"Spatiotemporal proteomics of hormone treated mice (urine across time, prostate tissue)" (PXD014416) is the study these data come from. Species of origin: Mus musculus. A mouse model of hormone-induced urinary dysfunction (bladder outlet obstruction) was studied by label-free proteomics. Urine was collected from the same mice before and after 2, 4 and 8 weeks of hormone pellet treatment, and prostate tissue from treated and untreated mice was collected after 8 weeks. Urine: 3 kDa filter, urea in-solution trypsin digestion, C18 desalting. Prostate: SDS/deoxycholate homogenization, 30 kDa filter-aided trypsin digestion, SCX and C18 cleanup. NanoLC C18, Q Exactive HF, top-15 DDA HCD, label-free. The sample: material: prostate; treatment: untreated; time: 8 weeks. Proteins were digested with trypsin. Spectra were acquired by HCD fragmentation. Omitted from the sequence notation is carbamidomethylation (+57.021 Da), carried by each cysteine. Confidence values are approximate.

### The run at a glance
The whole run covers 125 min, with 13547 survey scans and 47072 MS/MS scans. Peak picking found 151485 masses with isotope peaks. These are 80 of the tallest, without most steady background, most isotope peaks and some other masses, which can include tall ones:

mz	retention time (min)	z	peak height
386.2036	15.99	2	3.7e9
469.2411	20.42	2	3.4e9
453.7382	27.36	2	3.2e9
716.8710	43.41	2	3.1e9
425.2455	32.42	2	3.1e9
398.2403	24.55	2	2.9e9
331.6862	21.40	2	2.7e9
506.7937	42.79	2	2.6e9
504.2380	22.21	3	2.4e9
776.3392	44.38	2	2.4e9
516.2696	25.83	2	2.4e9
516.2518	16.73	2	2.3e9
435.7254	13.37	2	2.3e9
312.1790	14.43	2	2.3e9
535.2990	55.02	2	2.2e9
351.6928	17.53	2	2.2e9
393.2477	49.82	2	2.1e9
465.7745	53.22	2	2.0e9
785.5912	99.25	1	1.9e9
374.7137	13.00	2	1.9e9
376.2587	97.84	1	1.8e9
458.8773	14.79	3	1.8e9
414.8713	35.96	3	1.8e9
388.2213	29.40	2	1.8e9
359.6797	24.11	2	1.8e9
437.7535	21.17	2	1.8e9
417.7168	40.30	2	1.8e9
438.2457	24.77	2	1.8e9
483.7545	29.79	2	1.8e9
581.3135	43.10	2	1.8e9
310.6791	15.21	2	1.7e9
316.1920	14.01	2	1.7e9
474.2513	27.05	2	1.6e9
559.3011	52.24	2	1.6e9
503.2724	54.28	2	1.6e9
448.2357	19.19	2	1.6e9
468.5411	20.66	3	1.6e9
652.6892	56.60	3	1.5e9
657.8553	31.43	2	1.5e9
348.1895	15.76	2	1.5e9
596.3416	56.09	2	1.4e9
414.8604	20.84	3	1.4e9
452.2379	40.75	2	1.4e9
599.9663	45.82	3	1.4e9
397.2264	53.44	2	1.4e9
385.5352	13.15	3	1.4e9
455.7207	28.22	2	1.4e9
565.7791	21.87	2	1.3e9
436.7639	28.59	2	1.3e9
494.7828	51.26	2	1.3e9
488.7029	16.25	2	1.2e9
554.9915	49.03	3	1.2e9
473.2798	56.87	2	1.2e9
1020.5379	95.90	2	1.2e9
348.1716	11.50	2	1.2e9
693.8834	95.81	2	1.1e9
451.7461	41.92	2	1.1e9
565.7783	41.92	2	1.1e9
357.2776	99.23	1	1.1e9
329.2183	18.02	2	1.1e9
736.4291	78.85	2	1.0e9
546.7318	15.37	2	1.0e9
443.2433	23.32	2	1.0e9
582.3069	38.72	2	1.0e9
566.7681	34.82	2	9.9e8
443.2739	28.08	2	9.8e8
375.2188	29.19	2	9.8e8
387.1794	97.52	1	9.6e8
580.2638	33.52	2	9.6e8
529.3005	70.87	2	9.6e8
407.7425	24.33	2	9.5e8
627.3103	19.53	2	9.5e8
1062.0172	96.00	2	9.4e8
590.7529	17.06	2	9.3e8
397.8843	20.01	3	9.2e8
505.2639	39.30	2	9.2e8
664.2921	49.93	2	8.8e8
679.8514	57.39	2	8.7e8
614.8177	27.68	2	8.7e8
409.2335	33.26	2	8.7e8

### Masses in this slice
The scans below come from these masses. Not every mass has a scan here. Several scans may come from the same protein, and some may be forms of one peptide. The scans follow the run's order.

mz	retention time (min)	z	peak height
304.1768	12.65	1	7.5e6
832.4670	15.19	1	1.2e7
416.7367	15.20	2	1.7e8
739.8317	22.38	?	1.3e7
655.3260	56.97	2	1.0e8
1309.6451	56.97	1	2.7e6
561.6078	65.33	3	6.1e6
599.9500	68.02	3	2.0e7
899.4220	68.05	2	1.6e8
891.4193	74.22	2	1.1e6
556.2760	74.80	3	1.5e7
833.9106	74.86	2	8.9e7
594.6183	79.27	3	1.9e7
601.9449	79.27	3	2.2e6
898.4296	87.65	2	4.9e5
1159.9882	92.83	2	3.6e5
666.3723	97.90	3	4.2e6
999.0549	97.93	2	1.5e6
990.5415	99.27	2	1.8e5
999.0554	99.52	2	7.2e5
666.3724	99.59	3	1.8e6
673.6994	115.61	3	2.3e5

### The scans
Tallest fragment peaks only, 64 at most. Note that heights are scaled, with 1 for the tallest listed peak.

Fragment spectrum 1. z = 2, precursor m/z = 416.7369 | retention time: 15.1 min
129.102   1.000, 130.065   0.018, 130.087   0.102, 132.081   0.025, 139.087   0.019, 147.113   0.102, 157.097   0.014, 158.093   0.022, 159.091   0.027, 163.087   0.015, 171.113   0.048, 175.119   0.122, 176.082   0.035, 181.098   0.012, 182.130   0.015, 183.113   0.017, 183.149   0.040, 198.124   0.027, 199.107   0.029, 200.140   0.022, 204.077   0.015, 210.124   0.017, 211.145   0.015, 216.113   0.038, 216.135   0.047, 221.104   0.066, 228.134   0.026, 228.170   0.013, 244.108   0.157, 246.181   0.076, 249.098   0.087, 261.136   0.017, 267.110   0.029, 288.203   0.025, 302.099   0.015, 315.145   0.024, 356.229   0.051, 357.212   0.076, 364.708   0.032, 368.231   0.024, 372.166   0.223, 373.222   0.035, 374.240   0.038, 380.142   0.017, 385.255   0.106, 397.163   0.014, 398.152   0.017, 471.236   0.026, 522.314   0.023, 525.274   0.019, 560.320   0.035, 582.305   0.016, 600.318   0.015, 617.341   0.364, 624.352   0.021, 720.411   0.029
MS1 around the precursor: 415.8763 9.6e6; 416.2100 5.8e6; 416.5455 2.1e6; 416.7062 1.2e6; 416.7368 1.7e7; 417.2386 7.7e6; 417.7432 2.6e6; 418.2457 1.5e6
Peaks accounted for:
m/z 147.113: y_1 +K
m/z 246.181: y_2 +V
m/z 374.240: y_3 +Q
m/z 560.320: y_4 +W
m/z 617.341: y_5 +G
m/z 373.222: y_6^2 +K
m/z 216.135: b_2 +SK
m/z 129.102: y_1-18
m/z 130.087: y_1-17
m/z 228.170: y_2-18
m/z 356.229: y_3-18
m/z 357.212: y_3-17
m/z 600.318: y_5-17
m/z 364.708: y_6-17^2
m/z 198.124: b_2-18
m/z 199.107: b_2-17
m/z 372.166: int(GWQ)
m/z 471.236: int(GWQV)
m/z 159.091: imm W
Potential peptides:
1) SKGWQVK - 99%

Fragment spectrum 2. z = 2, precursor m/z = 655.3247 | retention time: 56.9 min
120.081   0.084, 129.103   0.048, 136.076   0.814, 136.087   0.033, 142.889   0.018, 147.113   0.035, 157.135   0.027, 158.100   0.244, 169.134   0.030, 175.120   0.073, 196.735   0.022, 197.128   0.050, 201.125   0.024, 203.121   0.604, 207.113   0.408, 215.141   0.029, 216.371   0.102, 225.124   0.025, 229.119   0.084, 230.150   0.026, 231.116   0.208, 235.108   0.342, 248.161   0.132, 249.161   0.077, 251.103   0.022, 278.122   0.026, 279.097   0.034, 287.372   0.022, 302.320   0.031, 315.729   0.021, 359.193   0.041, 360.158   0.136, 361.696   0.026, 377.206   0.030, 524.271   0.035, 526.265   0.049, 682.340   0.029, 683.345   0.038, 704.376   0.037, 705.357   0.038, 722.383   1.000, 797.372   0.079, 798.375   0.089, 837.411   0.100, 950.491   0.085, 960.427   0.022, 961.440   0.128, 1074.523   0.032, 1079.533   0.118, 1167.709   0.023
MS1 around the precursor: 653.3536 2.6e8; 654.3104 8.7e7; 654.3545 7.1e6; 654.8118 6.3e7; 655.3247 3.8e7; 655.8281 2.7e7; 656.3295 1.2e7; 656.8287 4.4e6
Peaks accounted for:
m/z 175.120: y_1 +R
m/z 526.265: y_4 +TSY
m/z 722.383: y_6 +PV
m/z 361.696: y_6^2
m/z 837.411: y_7 +D
m/z 950.491: y_8 +L
m/z 1079.533: y_9 +E
m/z 231.116: b_2 +MV
m/z 360.158: b_3 +E
m/z 704.376: y_6-18
m/z 705.357: y_6-17
m/z 203.121: a_2
m/z 169.134: int(PV-28)
m/z 197.128: int(PV)
m/z 201.125: int(VT)
m/z 229.119: int(VE)
m/z 251.103: int(SY)
m/z 136.076: imm Y
Potential peptides:
1) MVELDPVTSYR - 99%

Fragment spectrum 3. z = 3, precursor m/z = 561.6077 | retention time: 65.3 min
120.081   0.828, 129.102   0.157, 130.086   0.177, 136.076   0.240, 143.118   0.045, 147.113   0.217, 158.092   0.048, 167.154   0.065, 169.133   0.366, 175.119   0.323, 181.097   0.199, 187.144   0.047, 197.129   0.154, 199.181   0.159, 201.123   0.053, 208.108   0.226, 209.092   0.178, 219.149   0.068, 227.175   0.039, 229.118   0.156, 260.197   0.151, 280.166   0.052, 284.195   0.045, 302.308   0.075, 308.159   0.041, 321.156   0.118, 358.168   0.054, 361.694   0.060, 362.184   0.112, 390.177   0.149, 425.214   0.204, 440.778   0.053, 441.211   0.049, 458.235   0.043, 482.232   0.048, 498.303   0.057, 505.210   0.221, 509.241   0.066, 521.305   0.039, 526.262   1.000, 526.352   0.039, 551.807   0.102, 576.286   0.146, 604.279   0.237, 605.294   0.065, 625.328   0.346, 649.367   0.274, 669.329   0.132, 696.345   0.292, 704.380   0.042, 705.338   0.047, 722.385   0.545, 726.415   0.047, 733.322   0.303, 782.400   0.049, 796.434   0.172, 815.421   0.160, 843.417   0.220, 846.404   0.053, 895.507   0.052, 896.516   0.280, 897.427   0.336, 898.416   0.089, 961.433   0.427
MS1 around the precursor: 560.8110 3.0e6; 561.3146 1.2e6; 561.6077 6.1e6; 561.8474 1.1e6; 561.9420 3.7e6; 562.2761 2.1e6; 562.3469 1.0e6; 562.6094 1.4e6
Relative to scan 2, the neutral mass is about 373.17 Da heavier. The peaks in common include that scan's y_1, y_4, y_6 and y_6^2. Moved by the same mass: scan 2's b_2 to 604.279 (b_5 here), b_3 to 733.322 (b_6 here).
Peaks accounted for:
m/z 175.119: y_1 +R
m/z 425.214: y_3 +SY
m/z 526.262: y_4 +T
m/z 625.328: y_5 +V
m/z 722.385: y_6 +P
m/z 361.694: y_6^2
m/z 505.210: b_4
m/z 604.279: b_5 +V
m/z 733.322: b_6 +E
m/z 846.404: b_7 +L
m/z 961.433: b_8 +D
m/z 158.092: y_1-17
m/z 321.156: y_2-17
m/z 441.211: b_4-64
m/z 576.286: a_5
m/z 136.076: imm Y
Potential peptides:
1) PPYM(+15.99)VELDPVTSYR - 75%
2) P(+15.99)PYMVELDPVTSYR - 10%
3) PP(+15.99)YMVELDPVTSYR - 10%
These differ only in where the modification sits.

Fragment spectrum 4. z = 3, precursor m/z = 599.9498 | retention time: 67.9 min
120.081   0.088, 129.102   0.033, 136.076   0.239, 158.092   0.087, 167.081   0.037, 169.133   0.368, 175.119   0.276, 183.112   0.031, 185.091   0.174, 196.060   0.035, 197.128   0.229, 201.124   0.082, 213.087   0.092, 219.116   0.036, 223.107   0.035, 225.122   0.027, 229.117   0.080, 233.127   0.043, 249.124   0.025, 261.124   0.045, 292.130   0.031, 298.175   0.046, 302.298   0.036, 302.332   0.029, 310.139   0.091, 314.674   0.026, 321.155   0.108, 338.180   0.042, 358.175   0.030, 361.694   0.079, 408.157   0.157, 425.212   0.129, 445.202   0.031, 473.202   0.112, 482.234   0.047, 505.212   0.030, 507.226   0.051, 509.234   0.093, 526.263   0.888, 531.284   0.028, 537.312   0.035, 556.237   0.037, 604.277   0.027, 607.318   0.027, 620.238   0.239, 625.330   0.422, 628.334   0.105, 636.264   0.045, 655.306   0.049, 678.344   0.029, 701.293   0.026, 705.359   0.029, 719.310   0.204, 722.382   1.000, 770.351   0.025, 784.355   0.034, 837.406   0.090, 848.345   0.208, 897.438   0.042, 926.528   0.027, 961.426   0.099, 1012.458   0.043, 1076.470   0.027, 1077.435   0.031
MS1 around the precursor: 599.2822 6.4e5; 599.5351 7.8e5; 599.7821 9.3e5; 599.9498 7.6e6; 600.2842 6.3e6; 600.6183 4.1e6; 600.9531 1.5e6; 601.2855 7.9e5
Against scan 2, this peptide measures about 488.19 Da heavier. Recurring here: scan 2's y_1, y_4, y_6, y_6^2 and y_7. Moved by the same mass: scan 2's b_2 to 719.310 (b_6 here), b_3 to 848.345 (b_7 here).
Peaks accounted for:
m/z 175.119: y_1 +R
m/z 338.180: y_2 +Y
m/z 425.212: y_3 +S
m/z 526.263: y_4 +T
m/z 625.330: y_5 +V
m/z 722.382: y_6 +P
m/z 361.694: y_6^2
m/z 837.406: y_7 +D
m/z 213.087: b_2 +DP
m/z 310.139: b_3 +P
m/z 473.202: b_4 +Y
m/z 620.238: b_5 +M(+15.99)
m/z 719.310: b_6 +V
m/z 848.345: b_7 +E
m/z 961.426: b_8 +L
m/z 1076.470: b_9 +D
m/z 158.092: y_1-17
m/z 321.155: y_2-17
m/z 509.234: y_4-17
m/z 607.318: y_5-18
m/z 705.359: y_6-17
m/z 292.130: b_3-18
m/z 556.237: b_5-64
m/z 655.306: b_6-64
m/z 701.293: b_6-18
m/z 784.355: b_7-64
m/z 897.438: b_8-64
m/z 1012.458: b_9-64
m/z 185.091: a_2
m/z 169.133: int(PV-28)
m/z 183.112: int(VT-18)
m/z 197.128: int(PV)
m/z 201.124: int(VT)
m/z 229.117: int(VE)
m/z 233.127: int(PY-28)
m/z 261.124: int(PY)
m/z 298.175: int(PVT)
m/z 358.175: int(PPY)
m/z 408.157: int(PYM(+15.99))
m/z 505.212: int(PPYM(+15.99))
m/z 507.226: int(PYM(+15.99)V)
m/z 604.277: int(PPYM(+15.99)V)
m/z 136.076: imm Y
Potential peptides:
1) DPPYM(+15.99)VELDPVTSYR - 99%

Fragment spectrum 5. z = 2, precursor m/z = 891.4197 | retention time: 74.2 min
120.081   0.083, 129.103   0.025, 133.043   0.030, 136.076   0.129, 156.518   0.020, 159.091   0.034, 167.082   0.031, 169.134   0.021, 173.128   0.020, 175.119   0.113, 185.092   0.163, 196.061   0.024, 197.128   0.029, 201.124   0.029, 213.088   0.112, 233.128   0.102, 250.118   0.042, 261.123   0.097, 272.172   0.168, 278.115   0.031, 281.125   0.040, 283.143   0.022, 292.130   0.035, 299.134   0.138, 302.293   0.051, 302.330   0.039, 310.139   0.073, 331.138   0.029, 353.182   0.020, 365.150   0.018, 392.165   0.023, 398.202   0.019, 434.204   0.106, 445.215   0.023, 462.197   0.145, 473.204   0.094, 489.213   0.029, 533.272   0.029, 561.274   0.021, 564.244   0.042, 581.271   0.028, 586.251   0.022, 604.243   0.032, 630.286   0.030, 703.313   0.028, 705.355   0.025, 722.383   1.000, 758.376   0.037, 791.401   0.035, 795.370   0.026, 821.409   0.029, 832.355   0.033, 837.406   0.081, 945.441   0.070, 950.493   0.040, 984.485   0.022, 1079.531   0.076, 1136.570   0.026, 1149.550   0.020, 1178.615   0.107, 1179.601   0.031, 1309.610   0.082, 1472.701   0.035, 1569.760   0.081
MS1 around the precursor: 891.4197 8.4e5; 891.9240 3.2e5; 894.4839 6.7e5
Against scan 4, this peptide measures about 16.00 Da lighter. The peaks in common include scan 4's b_2, b_3, b_4, y_1, y_6 and y_7. Moved by the same mass: scan 4's b_5 to 604.243, b_6 to 703.313, b_7 to 832.355, b_8 to 945.441.
Peaks accounted for:
m/z 175.119: y_1 +R
m/z 722.383: y_6
m/z 837.406: y_7 +D
m/z 950.493: y_8 +L
m/z 1079.531: y_9 +E
m/z 1178.615: y_10 +V
m/z 1472.701: y_12 +YM
m/z 1569.760: y_13 +P
m/z 213.088: b_2 +DP
m/z 310.139: b_3 +P
m/z 473.204: b_4 +Y
m/z 604.243: b_5 +M
m/z 703.313: b_6 +V
m/z 832.355: b_7 +E
m/z 945.441: b_8 +L
m/z 705.355: y_6-17
m/z 292.130: b_3-18
m/z 185.092: a_2
m/z 169.134: int(PV-28)
m/z 173.128: int(VT-28)
m/z 197.128: int(PV)
m/z 201.124: int(VT)
m/z 233.128: int(PY-28)
m/z 261.123: int(PY)
m/z 392.165: int(PYM)
m/z 489.213: int(PPYM)
m/z 136.076: imm Y
Potential peptides:
1) DPPYMVELDPVTSYR - 99%

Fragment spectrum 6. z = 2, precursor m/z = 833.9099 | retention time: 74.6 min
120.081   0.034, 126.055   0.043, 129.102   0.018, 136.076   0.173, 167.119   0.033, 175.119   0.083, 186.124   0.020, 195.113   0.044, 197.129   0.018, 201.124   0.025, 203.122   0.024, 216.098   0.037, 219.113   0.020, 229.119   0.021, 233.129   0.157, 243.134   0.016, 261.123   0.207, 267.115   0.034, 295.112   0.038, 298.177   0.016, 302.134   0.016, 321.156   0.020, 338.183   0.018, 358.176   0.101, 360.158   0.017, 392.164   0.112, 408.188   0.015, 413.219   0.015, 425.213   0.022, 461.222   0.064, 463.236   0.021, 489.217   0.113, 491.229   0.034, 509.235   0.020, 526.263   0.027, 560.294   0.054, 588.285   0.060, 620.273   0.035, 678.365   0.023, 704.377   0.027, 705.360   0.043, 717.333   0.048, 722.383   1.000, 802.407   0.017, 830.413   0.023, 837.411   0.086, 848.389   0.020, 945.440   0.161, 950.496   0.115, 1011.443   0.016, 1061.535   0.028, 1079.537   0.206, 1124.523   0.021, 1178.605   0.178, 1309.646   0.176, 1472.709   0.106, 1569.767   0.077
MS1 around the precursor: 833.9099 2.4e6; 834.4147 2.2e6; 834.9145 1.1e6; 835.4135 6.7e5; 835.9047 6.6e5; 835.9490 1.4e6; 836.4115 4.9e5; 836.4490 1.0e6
Against scan 5, the neutral mass is about 115.02 Da lighter. The peaks in common include that scan's y_1, y_6, y_7, y_8, y_9, y_10, y_12 and y_13. Shifted by that mass: scan 5's b_3 to 195.113 (b_2 here), b_4 to 358.176 (b_3 here), b_5 to 489.217 (b_4 here), b_6 to 588.285 (b_5 here), b_7 to 717.333 (b_6 here).
Peaks accounted for:
m/z 175.119: y_1 +R
m/z 338.183: y_2 +Y
m/z 425.213: y_3 +S
m/z 526.263: y_4 +T
m/z 722.383: y_6 +PV
m/z 837.411: y_7 +D
m/z 950.496: y_8 +L
m/z 1079.537: y_9 +E
m/z 1178.605: y_10 +V
m/z 1309.646: y_11 +M
m/z 1472.709: y_12 +Y
m/z 1569.767: y_13 +P
m/z 195.113: b_2 +PP
m/z 358.176: b_3 +Y
m/z 489.217: b_4 +M
m/z 588.285: b_5 +V
m/z 717.333: b_6 +E
m/z 830.413: b_7 +L
m/z 945.440: b_8 +D
m/z 321.156: y_2-17
m/z 408.188: y_3-17
m/z 509.235: y_4-17
m/z 704.377: y_6-18
m/z 705.360: y_6-17
m/z 1061.535: y_9-18
m/z 167.119: a_2
m/z 461.222: a_4
m/z 560.294: a_5
m/z 197.129: int(PV)
m/z 201.124: int(VT)
m/z 229.119: int(VE)
m/z 233.129: int(PY-28)
m/z 243.134: int(EL)
m/z 261.123: int(PY)
m/z 267.115: int(YM-28)
m/z 295.112: int(YM)
m/z 298.177: int(PVT)
m/z 360.158: int(MVE)
m/z 392.164: int(PYM)
m/z 491.229: int(PYMV)
m/z 620.273: int(PYMVE)
m/z 136.076: imm Y
Potential peptides:
1) PPYMVELDPVTSYR - 99%

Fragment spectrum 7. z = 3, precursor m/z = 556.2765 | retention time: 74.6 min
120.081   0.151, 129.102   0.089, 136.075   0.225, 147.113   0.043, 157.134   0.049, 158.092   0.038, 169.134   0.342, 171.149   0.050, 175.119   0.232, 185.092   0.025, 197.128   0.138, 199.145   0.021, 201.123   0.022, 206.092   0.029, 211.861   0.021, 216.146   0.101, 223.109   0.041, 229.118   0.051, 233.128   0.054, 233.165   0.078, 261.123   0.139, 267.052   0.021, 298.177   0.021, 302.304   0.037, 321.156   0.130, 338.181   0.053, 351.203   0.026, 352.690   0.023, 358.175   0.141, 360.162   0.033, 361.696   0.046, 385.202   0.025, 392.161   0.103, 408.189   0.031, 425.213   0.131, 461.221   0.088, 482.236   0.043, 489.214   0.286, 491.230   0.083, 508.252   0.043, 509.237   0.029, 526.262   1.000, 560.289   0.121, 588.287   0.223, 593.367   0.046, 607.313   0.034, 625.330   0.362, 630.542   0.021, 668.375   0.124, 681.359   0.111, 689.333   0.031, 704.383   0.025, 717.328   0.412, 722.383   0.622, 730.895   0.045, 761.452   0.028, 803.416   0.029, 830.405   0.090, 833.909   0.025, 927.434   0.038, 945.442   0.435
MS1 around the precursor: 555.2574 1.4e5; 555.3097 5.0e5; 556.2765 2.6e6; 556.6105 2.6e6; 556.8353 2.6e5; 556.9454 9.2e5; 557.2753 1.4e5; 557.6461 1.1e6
The same neutral mass as scan 6, at another charge and at about the same time. The peaks in common include scan 6's b_6, b_7, b_8, y_1, y_2, y_3, y_4 and y_6.
Peaks accounted for:
m/z 175.119: y_1 +R
m/z 338.181: y_2 +Y
m/z 425.213: y_3 +S
m/z 526.262: y_4 +T
m/z 625.330: y_5 +V
m/z 722.383: y_6 +P
m/z 361.696: y_6^2
m/z 358.175: b_3 +PPY
m/z 489.214: b_4 +M
m/z 588.287: b_5 +V
m/z 717.328: b_6 +E
m/z 830.405: b_7 +L
m/z 945.442: b_8 +D
m/z 158.092: y_1-17
m/z 321.156: y_2-17
m/z 408.189: y_3-17
m/z 508.252: y_4-18
m/z 509.237: y_4-17
m/z 607.313: y_5-18
m/z 704.383: y_6-18
m/z 352.690: y_6-18^2
m/z 927.434: b_8-18
m/z 461.221: a_4
m/z 560.289: a_5
m/z 689.333: a_6
m/z 833.909: p^2
m/z 169.134: int(PV-28)
m/z 197.128: int(PV)
m/z 201.123: int(VT)
m/z 229.118: int(VE)
m/z 233.128: int(PY-28)
m/z 261.123: int(PY)
m/z 298.177: int(PVT)
m/z 392.161: int(PYM)
m/z 491.230: int(PYMV)
m/z 136.075: imm Y
Potential peptides:
1) PPYMVELDPVTSYR - 99%

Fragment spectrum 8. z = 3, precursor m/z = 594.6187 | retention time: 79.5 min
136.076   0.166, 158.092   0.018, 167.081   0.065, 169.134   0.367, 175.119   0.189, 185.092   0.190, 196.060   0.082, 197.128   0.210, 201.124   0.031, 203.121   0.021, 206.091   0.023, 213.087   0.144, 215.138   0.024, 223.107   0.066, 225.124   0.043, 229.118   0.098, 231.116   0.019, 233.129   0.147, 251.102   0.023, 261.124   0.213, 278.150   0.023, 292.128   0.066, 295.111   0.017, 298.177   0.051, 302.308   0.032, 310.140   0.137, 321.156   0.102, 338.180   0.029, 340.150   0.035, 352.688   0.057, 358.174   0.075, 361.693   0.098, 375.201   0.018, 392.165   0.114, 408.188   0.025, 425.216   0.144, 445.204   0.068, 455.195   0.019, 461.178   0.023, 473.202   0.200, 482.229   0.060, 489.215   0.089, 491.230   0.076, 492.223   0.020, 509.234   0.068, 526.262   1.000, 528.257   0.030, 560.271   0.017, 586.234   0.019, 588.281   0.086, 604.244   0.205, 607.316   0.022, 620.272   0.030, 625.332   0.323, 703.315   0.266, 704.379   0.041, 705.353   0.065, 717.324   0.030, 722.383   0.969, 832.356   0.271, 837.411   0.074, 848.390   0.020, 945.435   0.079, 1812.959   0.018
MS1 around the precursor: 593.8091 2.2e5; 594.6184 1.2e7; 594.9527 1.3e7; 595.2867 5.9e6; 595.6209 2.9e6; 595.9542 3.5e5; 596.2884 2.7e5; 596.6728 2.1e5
The same neutral mass as scan 5, at another charge, but 5 min later. Shared peaks include that scan's b_4, b_5, b_6, b_7, b_8, y_1, y_6 and y_7.
Peaks accounted for:
m/z 175.119: y_1 +R
m/z 338.180: y_2 +Y
m/z 425.216: y_3 +S
m/z 526.262: y_4 +T
m/z 625.332: y_5 +V
m/z 722.383: y_6 +P
m/z 361.693: y_6^2
m/z 837.411: y_7 +D
m/z 213.087: b_2 +DP
m/z 310.140: b_3 +P
m/z 473.202: b_4 +Y
m/z 604.244: b_5 +M
m/z 703.315: b_6 +V
m/z 832.356: b_7 +E
m/z 945.435: b_8 +L
m/z 158.092: y_1-17
m/z 321.156: y_2-17
m/z 408.188: y_3-17
m/z 509.234: y_4-17
m/z 607.316: y_5-18
m/z 704.379: y_6-18
m/z 705.353: y_6-17
m/z 352.688: y_6-18^2
m/z 292.128: b_3-18
m/z 455.195: b_4-18
m/z 586.234: b_5-18
m/z 185.092: a_2
m/z 169.134: int(PV-28)
m/z 197.128: int(PV)
m/z 201.124: int(VT)
m/z 203.121: int(MV-28)
m/z 223.107: int(SY-28)
m/z 229.118: int(VE)
m/z 231.116: int(MV)
m/z 233.129: int(PY-28)
m/z 251.102: int(SY)
m/z 261.124: int(PY)
m/z 295.111: int(YM)
m/z 298.177: int(PVT)
m/z 358.174: int(PPY)
m/z 392.165: int(PYM)
m/z 489.215: int(PPYM)
m/z 491.230: int(PYMV)
m/z 620.272: int(PYMVE)
m/z 717.324: int(PPYMVE)
m/z 136.076: imm Y
Potential peptides:
1) DPPYMVELDPVTSYR - 99%

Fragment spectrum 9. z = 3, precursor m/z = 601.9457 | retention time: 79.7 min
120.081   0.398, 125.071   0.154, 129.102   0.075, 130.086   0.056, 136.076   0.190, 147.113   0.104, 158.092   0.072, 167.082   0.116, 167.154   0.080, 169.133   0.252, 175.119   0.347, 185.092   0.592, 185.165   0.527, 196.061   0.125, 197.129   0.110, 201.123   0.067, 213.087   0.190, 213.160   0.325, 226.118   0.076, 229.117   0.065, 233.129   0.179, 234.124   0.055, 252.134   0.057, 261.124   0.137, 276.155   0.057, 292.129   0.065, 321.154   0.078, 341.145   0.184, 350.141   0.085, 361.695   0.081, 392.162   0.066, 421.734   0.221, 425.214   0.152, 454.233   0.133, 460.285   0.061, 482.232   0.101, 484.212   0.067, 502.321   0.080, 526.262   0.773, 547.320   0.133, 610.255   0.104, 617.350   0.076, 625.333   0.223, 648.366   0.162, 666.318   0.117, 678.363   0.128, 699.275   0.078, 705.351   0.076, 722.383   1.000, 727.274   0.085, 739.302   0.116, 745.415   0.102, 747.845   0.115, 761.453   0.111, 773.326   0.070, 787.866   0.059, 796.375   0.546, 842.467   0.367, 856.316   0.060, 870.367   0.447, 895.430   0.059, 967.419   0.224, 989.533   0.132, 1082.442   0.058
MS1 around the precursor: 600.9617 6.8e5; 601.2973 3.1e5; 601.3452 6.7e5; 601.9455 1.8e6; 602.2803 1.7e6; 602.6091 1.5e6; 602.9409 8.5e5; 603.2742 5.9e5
Compared with scan 8, this peptide measures about 21.98 Da heavier. The peaks in common include that scan's b_2, y_1, y_3, y_4, y_5, y_6 and y_6^2. Moved by the same mass: scan 8's b_8 to 967.419.
Peaks accounted for:
m/z 175.119: y_1 +R
m/z 425.214: y_3 +SY
m/z 526.262: y_4 +T
m/z 625.333: y_5 +V
m/z 722.383: y_6 +P
m/z 361.695: y_6^2
m/z 666.318: y_11^2
m/z 747.845: y_12^2 +Y
m/z 796.375: y_13^2 +P
m/z 213.087: b_2 +DP
m/z 967.419: b_8
m/z 1082.442: b_9 +D
m/z 158.092: y_1-17
m/z 321.154: y_2-17
m/z 705.351: y_6-17
m/z 787.866: y_13-17^2
m/z 292.129: b_3-18
m/z 185.092: a_2
m/z 169.133: int(PV-28)
m/z 197.129: int(PV)
m/z 201.123: int(VT)
m/z 229.117: int(LD)
m/z 233.129: int(PY-28)
m/z 261.124: int(PY)
m/z 392.162: int(PYM)
m/z 136.076: imm Y
Potential peptides:
1) DPPYMVELDPVTSYR plus a sodium ion in place of a proton (+21.982 Da), site not determined - 90%

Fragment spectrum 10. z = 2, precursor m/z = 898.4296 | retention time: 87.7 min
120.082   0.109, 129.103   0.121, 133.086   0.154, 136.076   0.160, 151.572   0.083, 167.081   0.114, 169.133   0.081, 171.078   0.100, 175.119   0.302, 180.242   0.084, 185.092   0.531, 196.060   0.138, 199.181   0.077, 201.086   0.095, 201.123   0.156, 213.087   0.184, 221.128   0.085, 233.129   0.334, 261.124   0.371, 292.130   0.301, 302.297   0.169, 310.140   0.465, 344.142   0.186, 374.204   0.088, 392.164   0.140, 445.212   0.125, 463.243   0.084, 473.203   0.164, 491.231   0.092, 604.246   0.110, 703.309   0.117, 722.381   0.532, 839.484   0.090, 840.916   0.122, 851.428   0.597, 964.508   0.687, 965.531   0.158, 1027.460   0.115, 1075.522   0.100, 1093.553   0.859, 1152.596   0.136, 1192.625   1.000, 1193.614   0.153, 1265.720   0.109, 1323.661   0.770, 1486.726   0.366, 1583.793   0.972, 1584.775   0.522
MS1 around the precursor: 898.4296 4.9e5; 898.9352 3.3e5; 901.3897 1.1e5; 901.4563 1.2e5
Peaks accounted for: -
Potential peptides: no peptide assigned

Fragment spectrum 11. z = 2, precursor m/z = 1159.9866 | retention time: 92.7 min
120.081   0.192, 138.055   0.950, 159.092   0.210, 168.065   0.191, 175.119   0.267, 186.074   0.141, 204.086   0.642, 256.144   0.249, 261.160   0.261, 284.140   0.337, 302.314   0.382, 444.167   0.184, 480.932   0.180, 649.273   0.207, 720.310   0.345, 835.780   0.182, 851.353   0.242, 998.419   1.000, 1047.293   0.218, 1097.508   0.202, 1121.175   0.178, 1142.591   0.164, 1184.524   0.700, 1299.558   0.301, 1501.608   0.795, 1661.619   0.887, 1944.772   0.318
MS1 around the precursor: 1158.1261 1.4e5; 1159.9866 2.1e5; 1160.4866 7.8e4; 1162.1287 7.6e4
Peaks accounted for:
m/z 175.119: y_1 +R
m/z 649.273: y_5
m/z 720.310: y_6 +A
m/z 851.353: y_7 +M
m/z 998.419: y_8 +F
m/z 1097.508: y_9 +V
m/z 1184.524: y_10 +S
m/z 1299.558: y_11 +D
m/z 1501.608: y_13 +SD
m/z 1661.619: y_14 +C
m/z 1944.772: y_16 +PW
m/z 261.160: b_2 +LF
m/z 256.144: int(PW-28)
m/z 284.140: int(PW)
m/z 444.167: int(PWC)
m/z 120.081: imm F
m/z 159.092: imm W
Potential peptides:
1) LFNPWCSDDSVFMASEEER - 99%

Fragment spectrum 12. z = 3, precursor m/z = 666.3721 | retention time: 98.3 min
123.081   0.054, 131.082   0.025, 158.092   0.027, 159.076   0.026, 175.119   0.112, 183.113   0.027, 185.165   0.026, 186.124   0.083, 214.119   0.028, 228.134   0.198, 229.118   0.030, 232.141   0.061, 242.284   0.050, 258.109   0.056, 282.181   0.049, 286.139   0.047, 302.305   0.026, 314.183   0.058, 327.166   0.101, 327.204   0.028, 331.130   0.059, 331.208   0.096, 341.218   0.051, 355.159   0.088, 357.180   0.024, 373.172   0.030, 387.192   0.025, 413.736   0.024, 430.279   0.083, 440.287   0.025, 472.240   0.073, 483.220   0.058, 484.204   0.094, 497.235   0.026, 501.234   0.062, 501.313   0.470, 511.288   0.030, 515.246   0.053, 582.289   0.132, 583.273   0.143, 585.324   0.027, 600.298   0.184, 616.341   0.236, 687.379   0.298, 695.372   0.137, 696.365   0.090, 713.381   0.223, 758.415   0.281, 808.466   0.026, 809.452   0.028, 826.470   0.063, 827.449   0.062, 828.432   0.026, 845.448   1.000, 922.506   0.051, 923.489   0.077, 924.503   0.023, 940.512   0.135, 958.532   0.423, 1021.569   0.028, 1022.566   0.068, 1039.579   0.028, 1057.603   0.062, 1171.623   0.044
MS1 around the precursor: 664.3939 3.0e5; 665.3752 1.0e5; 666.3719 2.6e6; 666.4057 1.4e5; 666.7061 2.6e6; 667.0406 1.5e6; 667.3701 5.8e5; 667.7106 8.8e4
Peaks accounted for:
m/z 175.119: y_1 +R
m/z 232.141: y_2 +G
m/z 331.208: y_3 +V
m/z 430.279: y_4 +V
m/z 501.313: y_5 +A
m/z 616.341: y_6 +D
m/z 687.379: y_7 +A
m/z 758.415: y_8 +A
m/z 845.448: y_9 +S
m/z 958.532: y_10 +I
m/z 1057.603: y_11 +V
m/z 501.234: b_5
m/z 600.298: b_6 +V
m/z 713.381: b_7 +I
m/z 826.470: b_8 +L
m/z 940.512: b_9 +N
m/z 1039.579: b_10 +V
m/z 158.092: y_1-17
m/z 314.183: y_3-17
m/z 828.432: y_9-17
m/z 355.159: b_4-17
m/z 483.220: b_5-18
m/z 484.204: b_5-17
m/z 582.289: b_6-18
m/z 583.273: b_6-17
m/z 695.372: b_7-18
m/z 696.365: b_7-17
m/z 808.466: b_8-18
m/z 922.506: b_9-18
m/z 923.489: b_9-17
m/z 1021.569: b_10-18
m/z 131.082: int(SA-28)
m/z 159.076: int(SA)
m/z 186.124: int(NV-28)
m/z 214.119: int(NV)
m/z 228.134: int(LN)
m/z 229.118: int(VE)
m/z 258.109: int(AAD)
m/z 286.139: int(GVE)
m/z 327.204: int(LNV)
m/z 341.218: int(ILN)
m/z 357.180: int(ADAV)
m/z 373.172: int(SGVE)
m/z 440.287: int(VILN)
Potential peptides:
1) QSGVEVILNVISAADAVVGR - 99%

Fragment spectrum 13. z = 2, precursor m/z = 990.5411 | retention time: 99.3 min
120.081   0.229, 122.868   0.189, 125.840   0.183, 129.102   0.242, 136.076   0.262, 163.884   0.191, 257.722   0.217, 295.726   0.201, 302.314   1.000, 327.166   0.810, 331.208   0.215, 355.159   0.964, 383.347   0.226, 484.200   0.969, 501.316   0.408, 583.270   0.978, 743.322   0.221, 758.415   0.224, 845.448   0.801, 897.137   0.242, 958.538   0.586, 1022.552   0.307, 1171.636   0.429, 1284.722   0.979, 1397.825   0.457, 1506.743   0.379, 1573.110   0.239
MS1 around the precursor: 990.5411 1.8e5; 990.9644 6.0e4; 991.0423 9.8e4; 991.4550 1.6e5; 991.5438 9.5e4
Against scan 12, the neutral mass is about 17.03 Da lighter. Shared peaks include that scan's y_3, y_5, y_8, y_9 and y_10. Moved by the same mass: that scan's b_5 to 484.200, b_6 to 583.270, b_10 to 1022.552.
Peaks accounted for:
m/z 331.208: y_3 +VGR
m/z 501.316: y_5 +AV
m/z 758.415: y_8 +AAD
m/z 845.448: y_9 +S
m/z 958.538: y_10 +I
m/z 1171.636: y_12 +NV
m/z 1284.722: y_13 +L
m/z 1397.825: y_14 +I
m/z 355.159: b_4
m/z 484.200: b_5 +E
m/z 583.270: b_6 +V
m/z 1022.552: b_10
m/z 327.166: a_4
Potential peptides:
1) (-17.03)-QSGVEVILNVISAADAVVGR - 99%

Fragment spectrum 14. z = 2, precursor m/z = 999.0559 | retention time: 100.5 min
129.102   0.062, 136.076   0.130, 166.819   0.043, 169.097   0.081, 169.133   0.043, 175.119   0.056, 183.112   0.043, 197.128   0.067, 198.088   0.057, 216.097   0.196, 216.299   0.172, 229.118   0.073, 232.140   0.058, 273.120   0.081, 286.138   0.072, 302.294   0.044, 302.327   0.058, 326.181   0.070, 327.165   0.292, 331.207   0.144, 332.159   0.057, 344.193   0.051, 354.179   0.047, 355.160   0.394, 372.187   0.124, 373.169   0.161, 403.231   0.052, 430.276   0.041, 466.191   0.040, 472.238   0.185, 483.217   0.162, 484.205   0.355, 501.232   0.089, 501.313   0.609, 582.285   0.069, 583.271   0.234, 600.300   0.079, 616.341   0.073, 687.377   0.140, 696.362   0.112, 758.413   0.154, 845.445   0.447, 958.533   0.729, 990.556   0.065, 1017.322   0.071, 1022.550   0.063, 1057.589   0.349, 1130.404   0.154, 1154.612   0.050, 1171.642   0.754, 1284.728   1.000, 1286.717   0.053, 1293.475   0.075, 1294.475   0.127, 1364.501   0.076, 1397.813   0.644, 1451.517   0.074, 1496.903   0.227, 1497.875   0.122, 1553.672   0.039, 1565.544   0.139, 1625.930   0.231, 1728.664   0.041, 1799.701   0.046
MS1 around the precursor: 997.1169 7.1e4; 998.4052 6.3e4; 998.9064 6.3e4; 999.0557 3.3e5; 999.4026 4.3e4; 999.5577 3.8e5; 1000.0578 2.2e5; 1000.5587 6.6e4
Same neutral mass as scan 12, at another charge, but 2 min later. Shared peaks include that scan's y_4, y_5, y_6, y_7, y_8, y_9, y_10 and y_11.
Peaks accounted for:
m/z 175.119: y_1 +R
m/z 232.140: y_2 +G
m/z 331.207: y_3 +V
m/z 430.276: y_4 +V
m/z 501.313: y_5 +A
m/z 616.341: y_6 +D
m/z 687.377: y_7 +A
m/z 758.413: y_8 +A
m/z 845.445: y_9 +S
m/z 958.533: y_10 +I
m/z 1057.589: y_11 +V
m/z 1171.642: y_12 +N
m/z 1284.728: y_13 +L
m/z 1397.813: y_14 +I
m/z 1625.930: y_16 +EV
m/z 216.097: b_2 +QS
m/z 273.120: b_3 +G
m/z 372.187: b_4 +V
m/z 501.232: b_5 +E
m/z 600.300: b_6 +V
m/z 1154.612: y_12-17
m/z 198.088: b_2-18
m/z 354.179: b_4-18
m/z 355.160: b_4-17
m/z 483.217: b_5-18
m/z 484.205: b_5-17
m/z 582.285: b_6-18
m/z 583.271: b_6-17
m/z 696.362: b_7-17
m/z 1022.550: b_10-17
m/z 344.193: a_4
m/z 229.118: int(VE)
m/z 286.138: int(GVE)
m/z 373.169: int(SGVE)
Potential peptides:
1) QSGVEVILNVISAADAVVGR - 99%

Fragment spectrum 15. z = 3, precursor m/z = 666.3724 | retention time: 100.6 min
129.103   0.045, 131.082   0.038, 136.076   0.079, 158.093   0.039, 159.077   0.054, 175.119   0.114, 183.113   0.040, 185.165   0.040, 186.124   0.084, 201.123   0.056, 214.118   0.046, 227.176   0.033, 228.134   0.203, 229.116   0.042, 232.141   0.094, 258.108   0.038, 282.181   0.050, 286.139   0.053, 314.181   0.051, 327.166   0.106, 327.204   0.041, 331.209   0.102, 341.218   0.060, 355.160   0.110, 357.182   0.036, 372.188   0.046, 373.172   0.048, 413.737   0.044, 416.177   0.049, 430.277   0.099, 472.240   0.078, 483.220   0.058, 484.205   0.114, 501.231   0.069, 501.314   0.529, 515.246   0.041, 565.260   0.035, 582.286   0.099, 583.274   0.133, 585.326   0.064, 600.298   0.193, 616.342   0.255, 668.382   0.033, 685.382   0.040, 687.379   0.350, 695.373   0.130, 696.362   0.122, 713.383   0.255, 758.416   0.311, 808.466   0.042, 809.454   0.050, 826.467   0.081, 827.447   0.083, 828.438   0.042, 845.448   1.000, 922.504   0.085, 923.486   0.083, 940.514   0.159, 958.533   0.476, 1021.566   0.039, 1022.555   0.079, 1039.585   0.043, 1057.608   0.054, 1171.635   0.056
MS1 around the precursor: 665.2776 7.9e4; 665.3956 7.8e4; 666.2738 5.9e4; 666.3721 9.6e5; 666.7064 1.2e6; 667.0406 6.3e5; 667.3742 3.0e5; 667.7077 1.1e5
The same precursor as scan 12, but 2 min later. The peaks in common include that scan's y_4, y_5, y_6, y_7, y_8, y_9, y_10 and y_11.
Peaks accounted for:
m/z 175.119: y_1 +R
m/z 232.141: y_2 +G
m/z 331.209: y_3 +V
m/z 430.277: y_4 +V
m/z 501.314: y_5 +A
m/z 616.342: y_6 +D
m/z 687.379: y_7 +A
m/z 758.416: y_8 +A
m/z 845.448: y_9 +S
m/z 958.533: y_10 +I
m/z 1057.608: y_11 +V
m/z 1171.635: y_12 +N
m/z 372.188: b_4
m/z 501.231: b_5 +E
m/z 600.298: b_6 +V
m/z 713.383: b_7 +I
m/z 826.467: b_8 +L
m/z 940.514: b_9 +N
m/z 1039.585: b_10 +V
m/z 158.093: y_1-17
m/z 314.181: y_3-17
m/z 355.160: b_4-17
m/z 483.220: b_5-18
m/z 484.205: b_5-17
m/z 582.286: b_6-18
m/z 583.274: b_6-17
m/z 695.373: b_7-18
m/z 696.362: b_7-17
m/z 922.504: b_9-18
m/z 923.486: b_9-17
m/z 1021.566: b_10-18
m/z 1022.555: b_10-17
m/z 131.082: int(SA-28)
m/z 159.077: int(SA)
m/z 183.113: int(IS-18)
m/z 186.124: int(NV-28)
m/z 201.123: int(IS)
m/z 214.118: int(NV)
m/z 227.176: int(IL)
m/z 228.134: int(LN)
m/z 229.116: int(VE)
m/z 258.108: int(AAD)
m/z 286.139: int(GVE)
m/z 327.204: int(LNV)
m/z 341.218: int(ILN)
m/z 373.172: int(SGVE)
Potential peptides:
1) QSGVEVILNVISAADAVVGR - 99%

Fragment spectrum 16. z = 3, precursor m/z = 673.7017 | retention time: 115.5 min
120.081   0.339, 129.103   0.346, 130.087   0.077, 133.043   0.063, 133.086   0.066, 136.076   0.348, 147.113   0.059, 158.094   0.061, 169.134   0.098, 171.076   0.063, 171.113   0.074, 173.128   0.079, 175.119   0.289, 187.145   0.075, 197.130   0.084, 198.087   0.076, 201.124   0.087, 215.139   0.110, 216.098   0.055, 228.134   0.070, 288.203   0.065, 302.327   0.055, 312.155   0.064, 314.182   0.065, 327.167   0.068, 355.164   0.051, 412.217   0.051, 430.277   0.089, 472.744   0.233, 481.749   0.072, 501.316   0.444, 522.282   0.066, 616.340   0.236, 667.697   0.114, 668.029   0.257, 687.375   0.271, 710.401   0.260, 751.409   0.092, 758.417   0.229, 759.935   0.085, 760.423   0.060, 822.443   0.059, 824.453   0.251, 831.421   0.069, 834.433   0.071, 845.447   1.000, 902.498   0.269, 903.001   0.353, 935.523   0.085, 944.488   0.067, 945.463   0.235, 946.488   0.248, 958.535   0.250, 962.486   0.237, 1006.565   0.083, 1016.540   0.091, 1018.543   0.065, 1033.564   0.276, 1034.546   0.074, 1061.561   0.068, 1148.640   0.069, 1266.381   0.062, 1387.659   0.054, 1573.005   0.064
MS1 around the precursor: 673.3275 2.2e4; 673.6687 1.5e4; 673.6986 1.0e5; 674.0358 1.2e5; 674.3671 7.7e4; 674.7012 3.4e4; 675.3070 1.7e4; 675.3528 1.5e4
Peaks accounted for: -
Potential peptides: no peptide assigned

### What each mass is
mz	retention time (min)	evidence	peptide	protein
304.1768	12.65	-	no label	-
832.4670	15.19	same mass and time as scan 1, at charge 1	SKGWQVK	Tgm4
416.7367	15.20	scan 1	SKGWQVK	Tgm4
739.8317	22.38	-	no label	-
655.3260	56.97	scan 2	MVELDPVTSYR	Tgm4
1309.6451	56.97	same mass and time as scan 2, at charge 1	MVELDPVTSYR	Tgm4
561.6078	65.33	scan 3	PPYM(+15.99)VELDPVTSYR (site uncertain)	Tgm4
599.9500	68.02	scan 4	DPPYM(+15.99)VELDPVTSYR	Tgm4
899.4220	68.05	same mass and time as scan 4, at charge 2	DPPYM(+15.99)VELDPVTSYR	Tgm4
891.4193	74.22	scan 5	DPPYMVELDPVTSYR	Tgm4
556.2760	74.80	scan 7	PPYMVELDPVTSYR	Tgm4
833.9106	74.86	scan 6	PPYMVELDPVTSYR	Tgm4
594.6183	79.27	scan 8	DPPYMVELDPVTSYR	Tgm4
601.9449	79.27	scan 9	DPPYMVELDPVTSYR with a sodium ion in place of a proton (+21.982 Da) (unlocalised)	Tgm4
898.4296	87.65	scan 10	no label	-
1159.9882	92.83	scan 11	LFNPWCSDDSVFMASEEER	Tgm4
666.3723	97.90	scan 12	QSGVEVILNVISAADAVVGR	Tgm4
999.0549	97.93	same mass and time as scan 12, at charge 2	QSGVEVILNVISAADAVVGR	Tgm4
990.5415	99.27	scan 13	(-17.03)-QSGVEVILNVISAADAVVGR	Tgm4
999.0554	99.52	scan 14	QSGVEVILNVISAADAVVGR	Tgm4
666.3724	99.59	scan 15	QSGVEVILNVISAADAVVGR	Tgm4
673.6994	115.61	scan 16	no label	-

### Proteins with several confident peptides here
- Scans 1, 2, 3, 4, 5, 6, 7, 8, 9, 11, 12, 13, 14 and 15: 6 peptides of Protein-glutamine gamma-glutamyltransferase 4 (Tgm4, Q8BZH1). These scans cover residues 67-88, 92-111 and 127-145 of its 670 residues.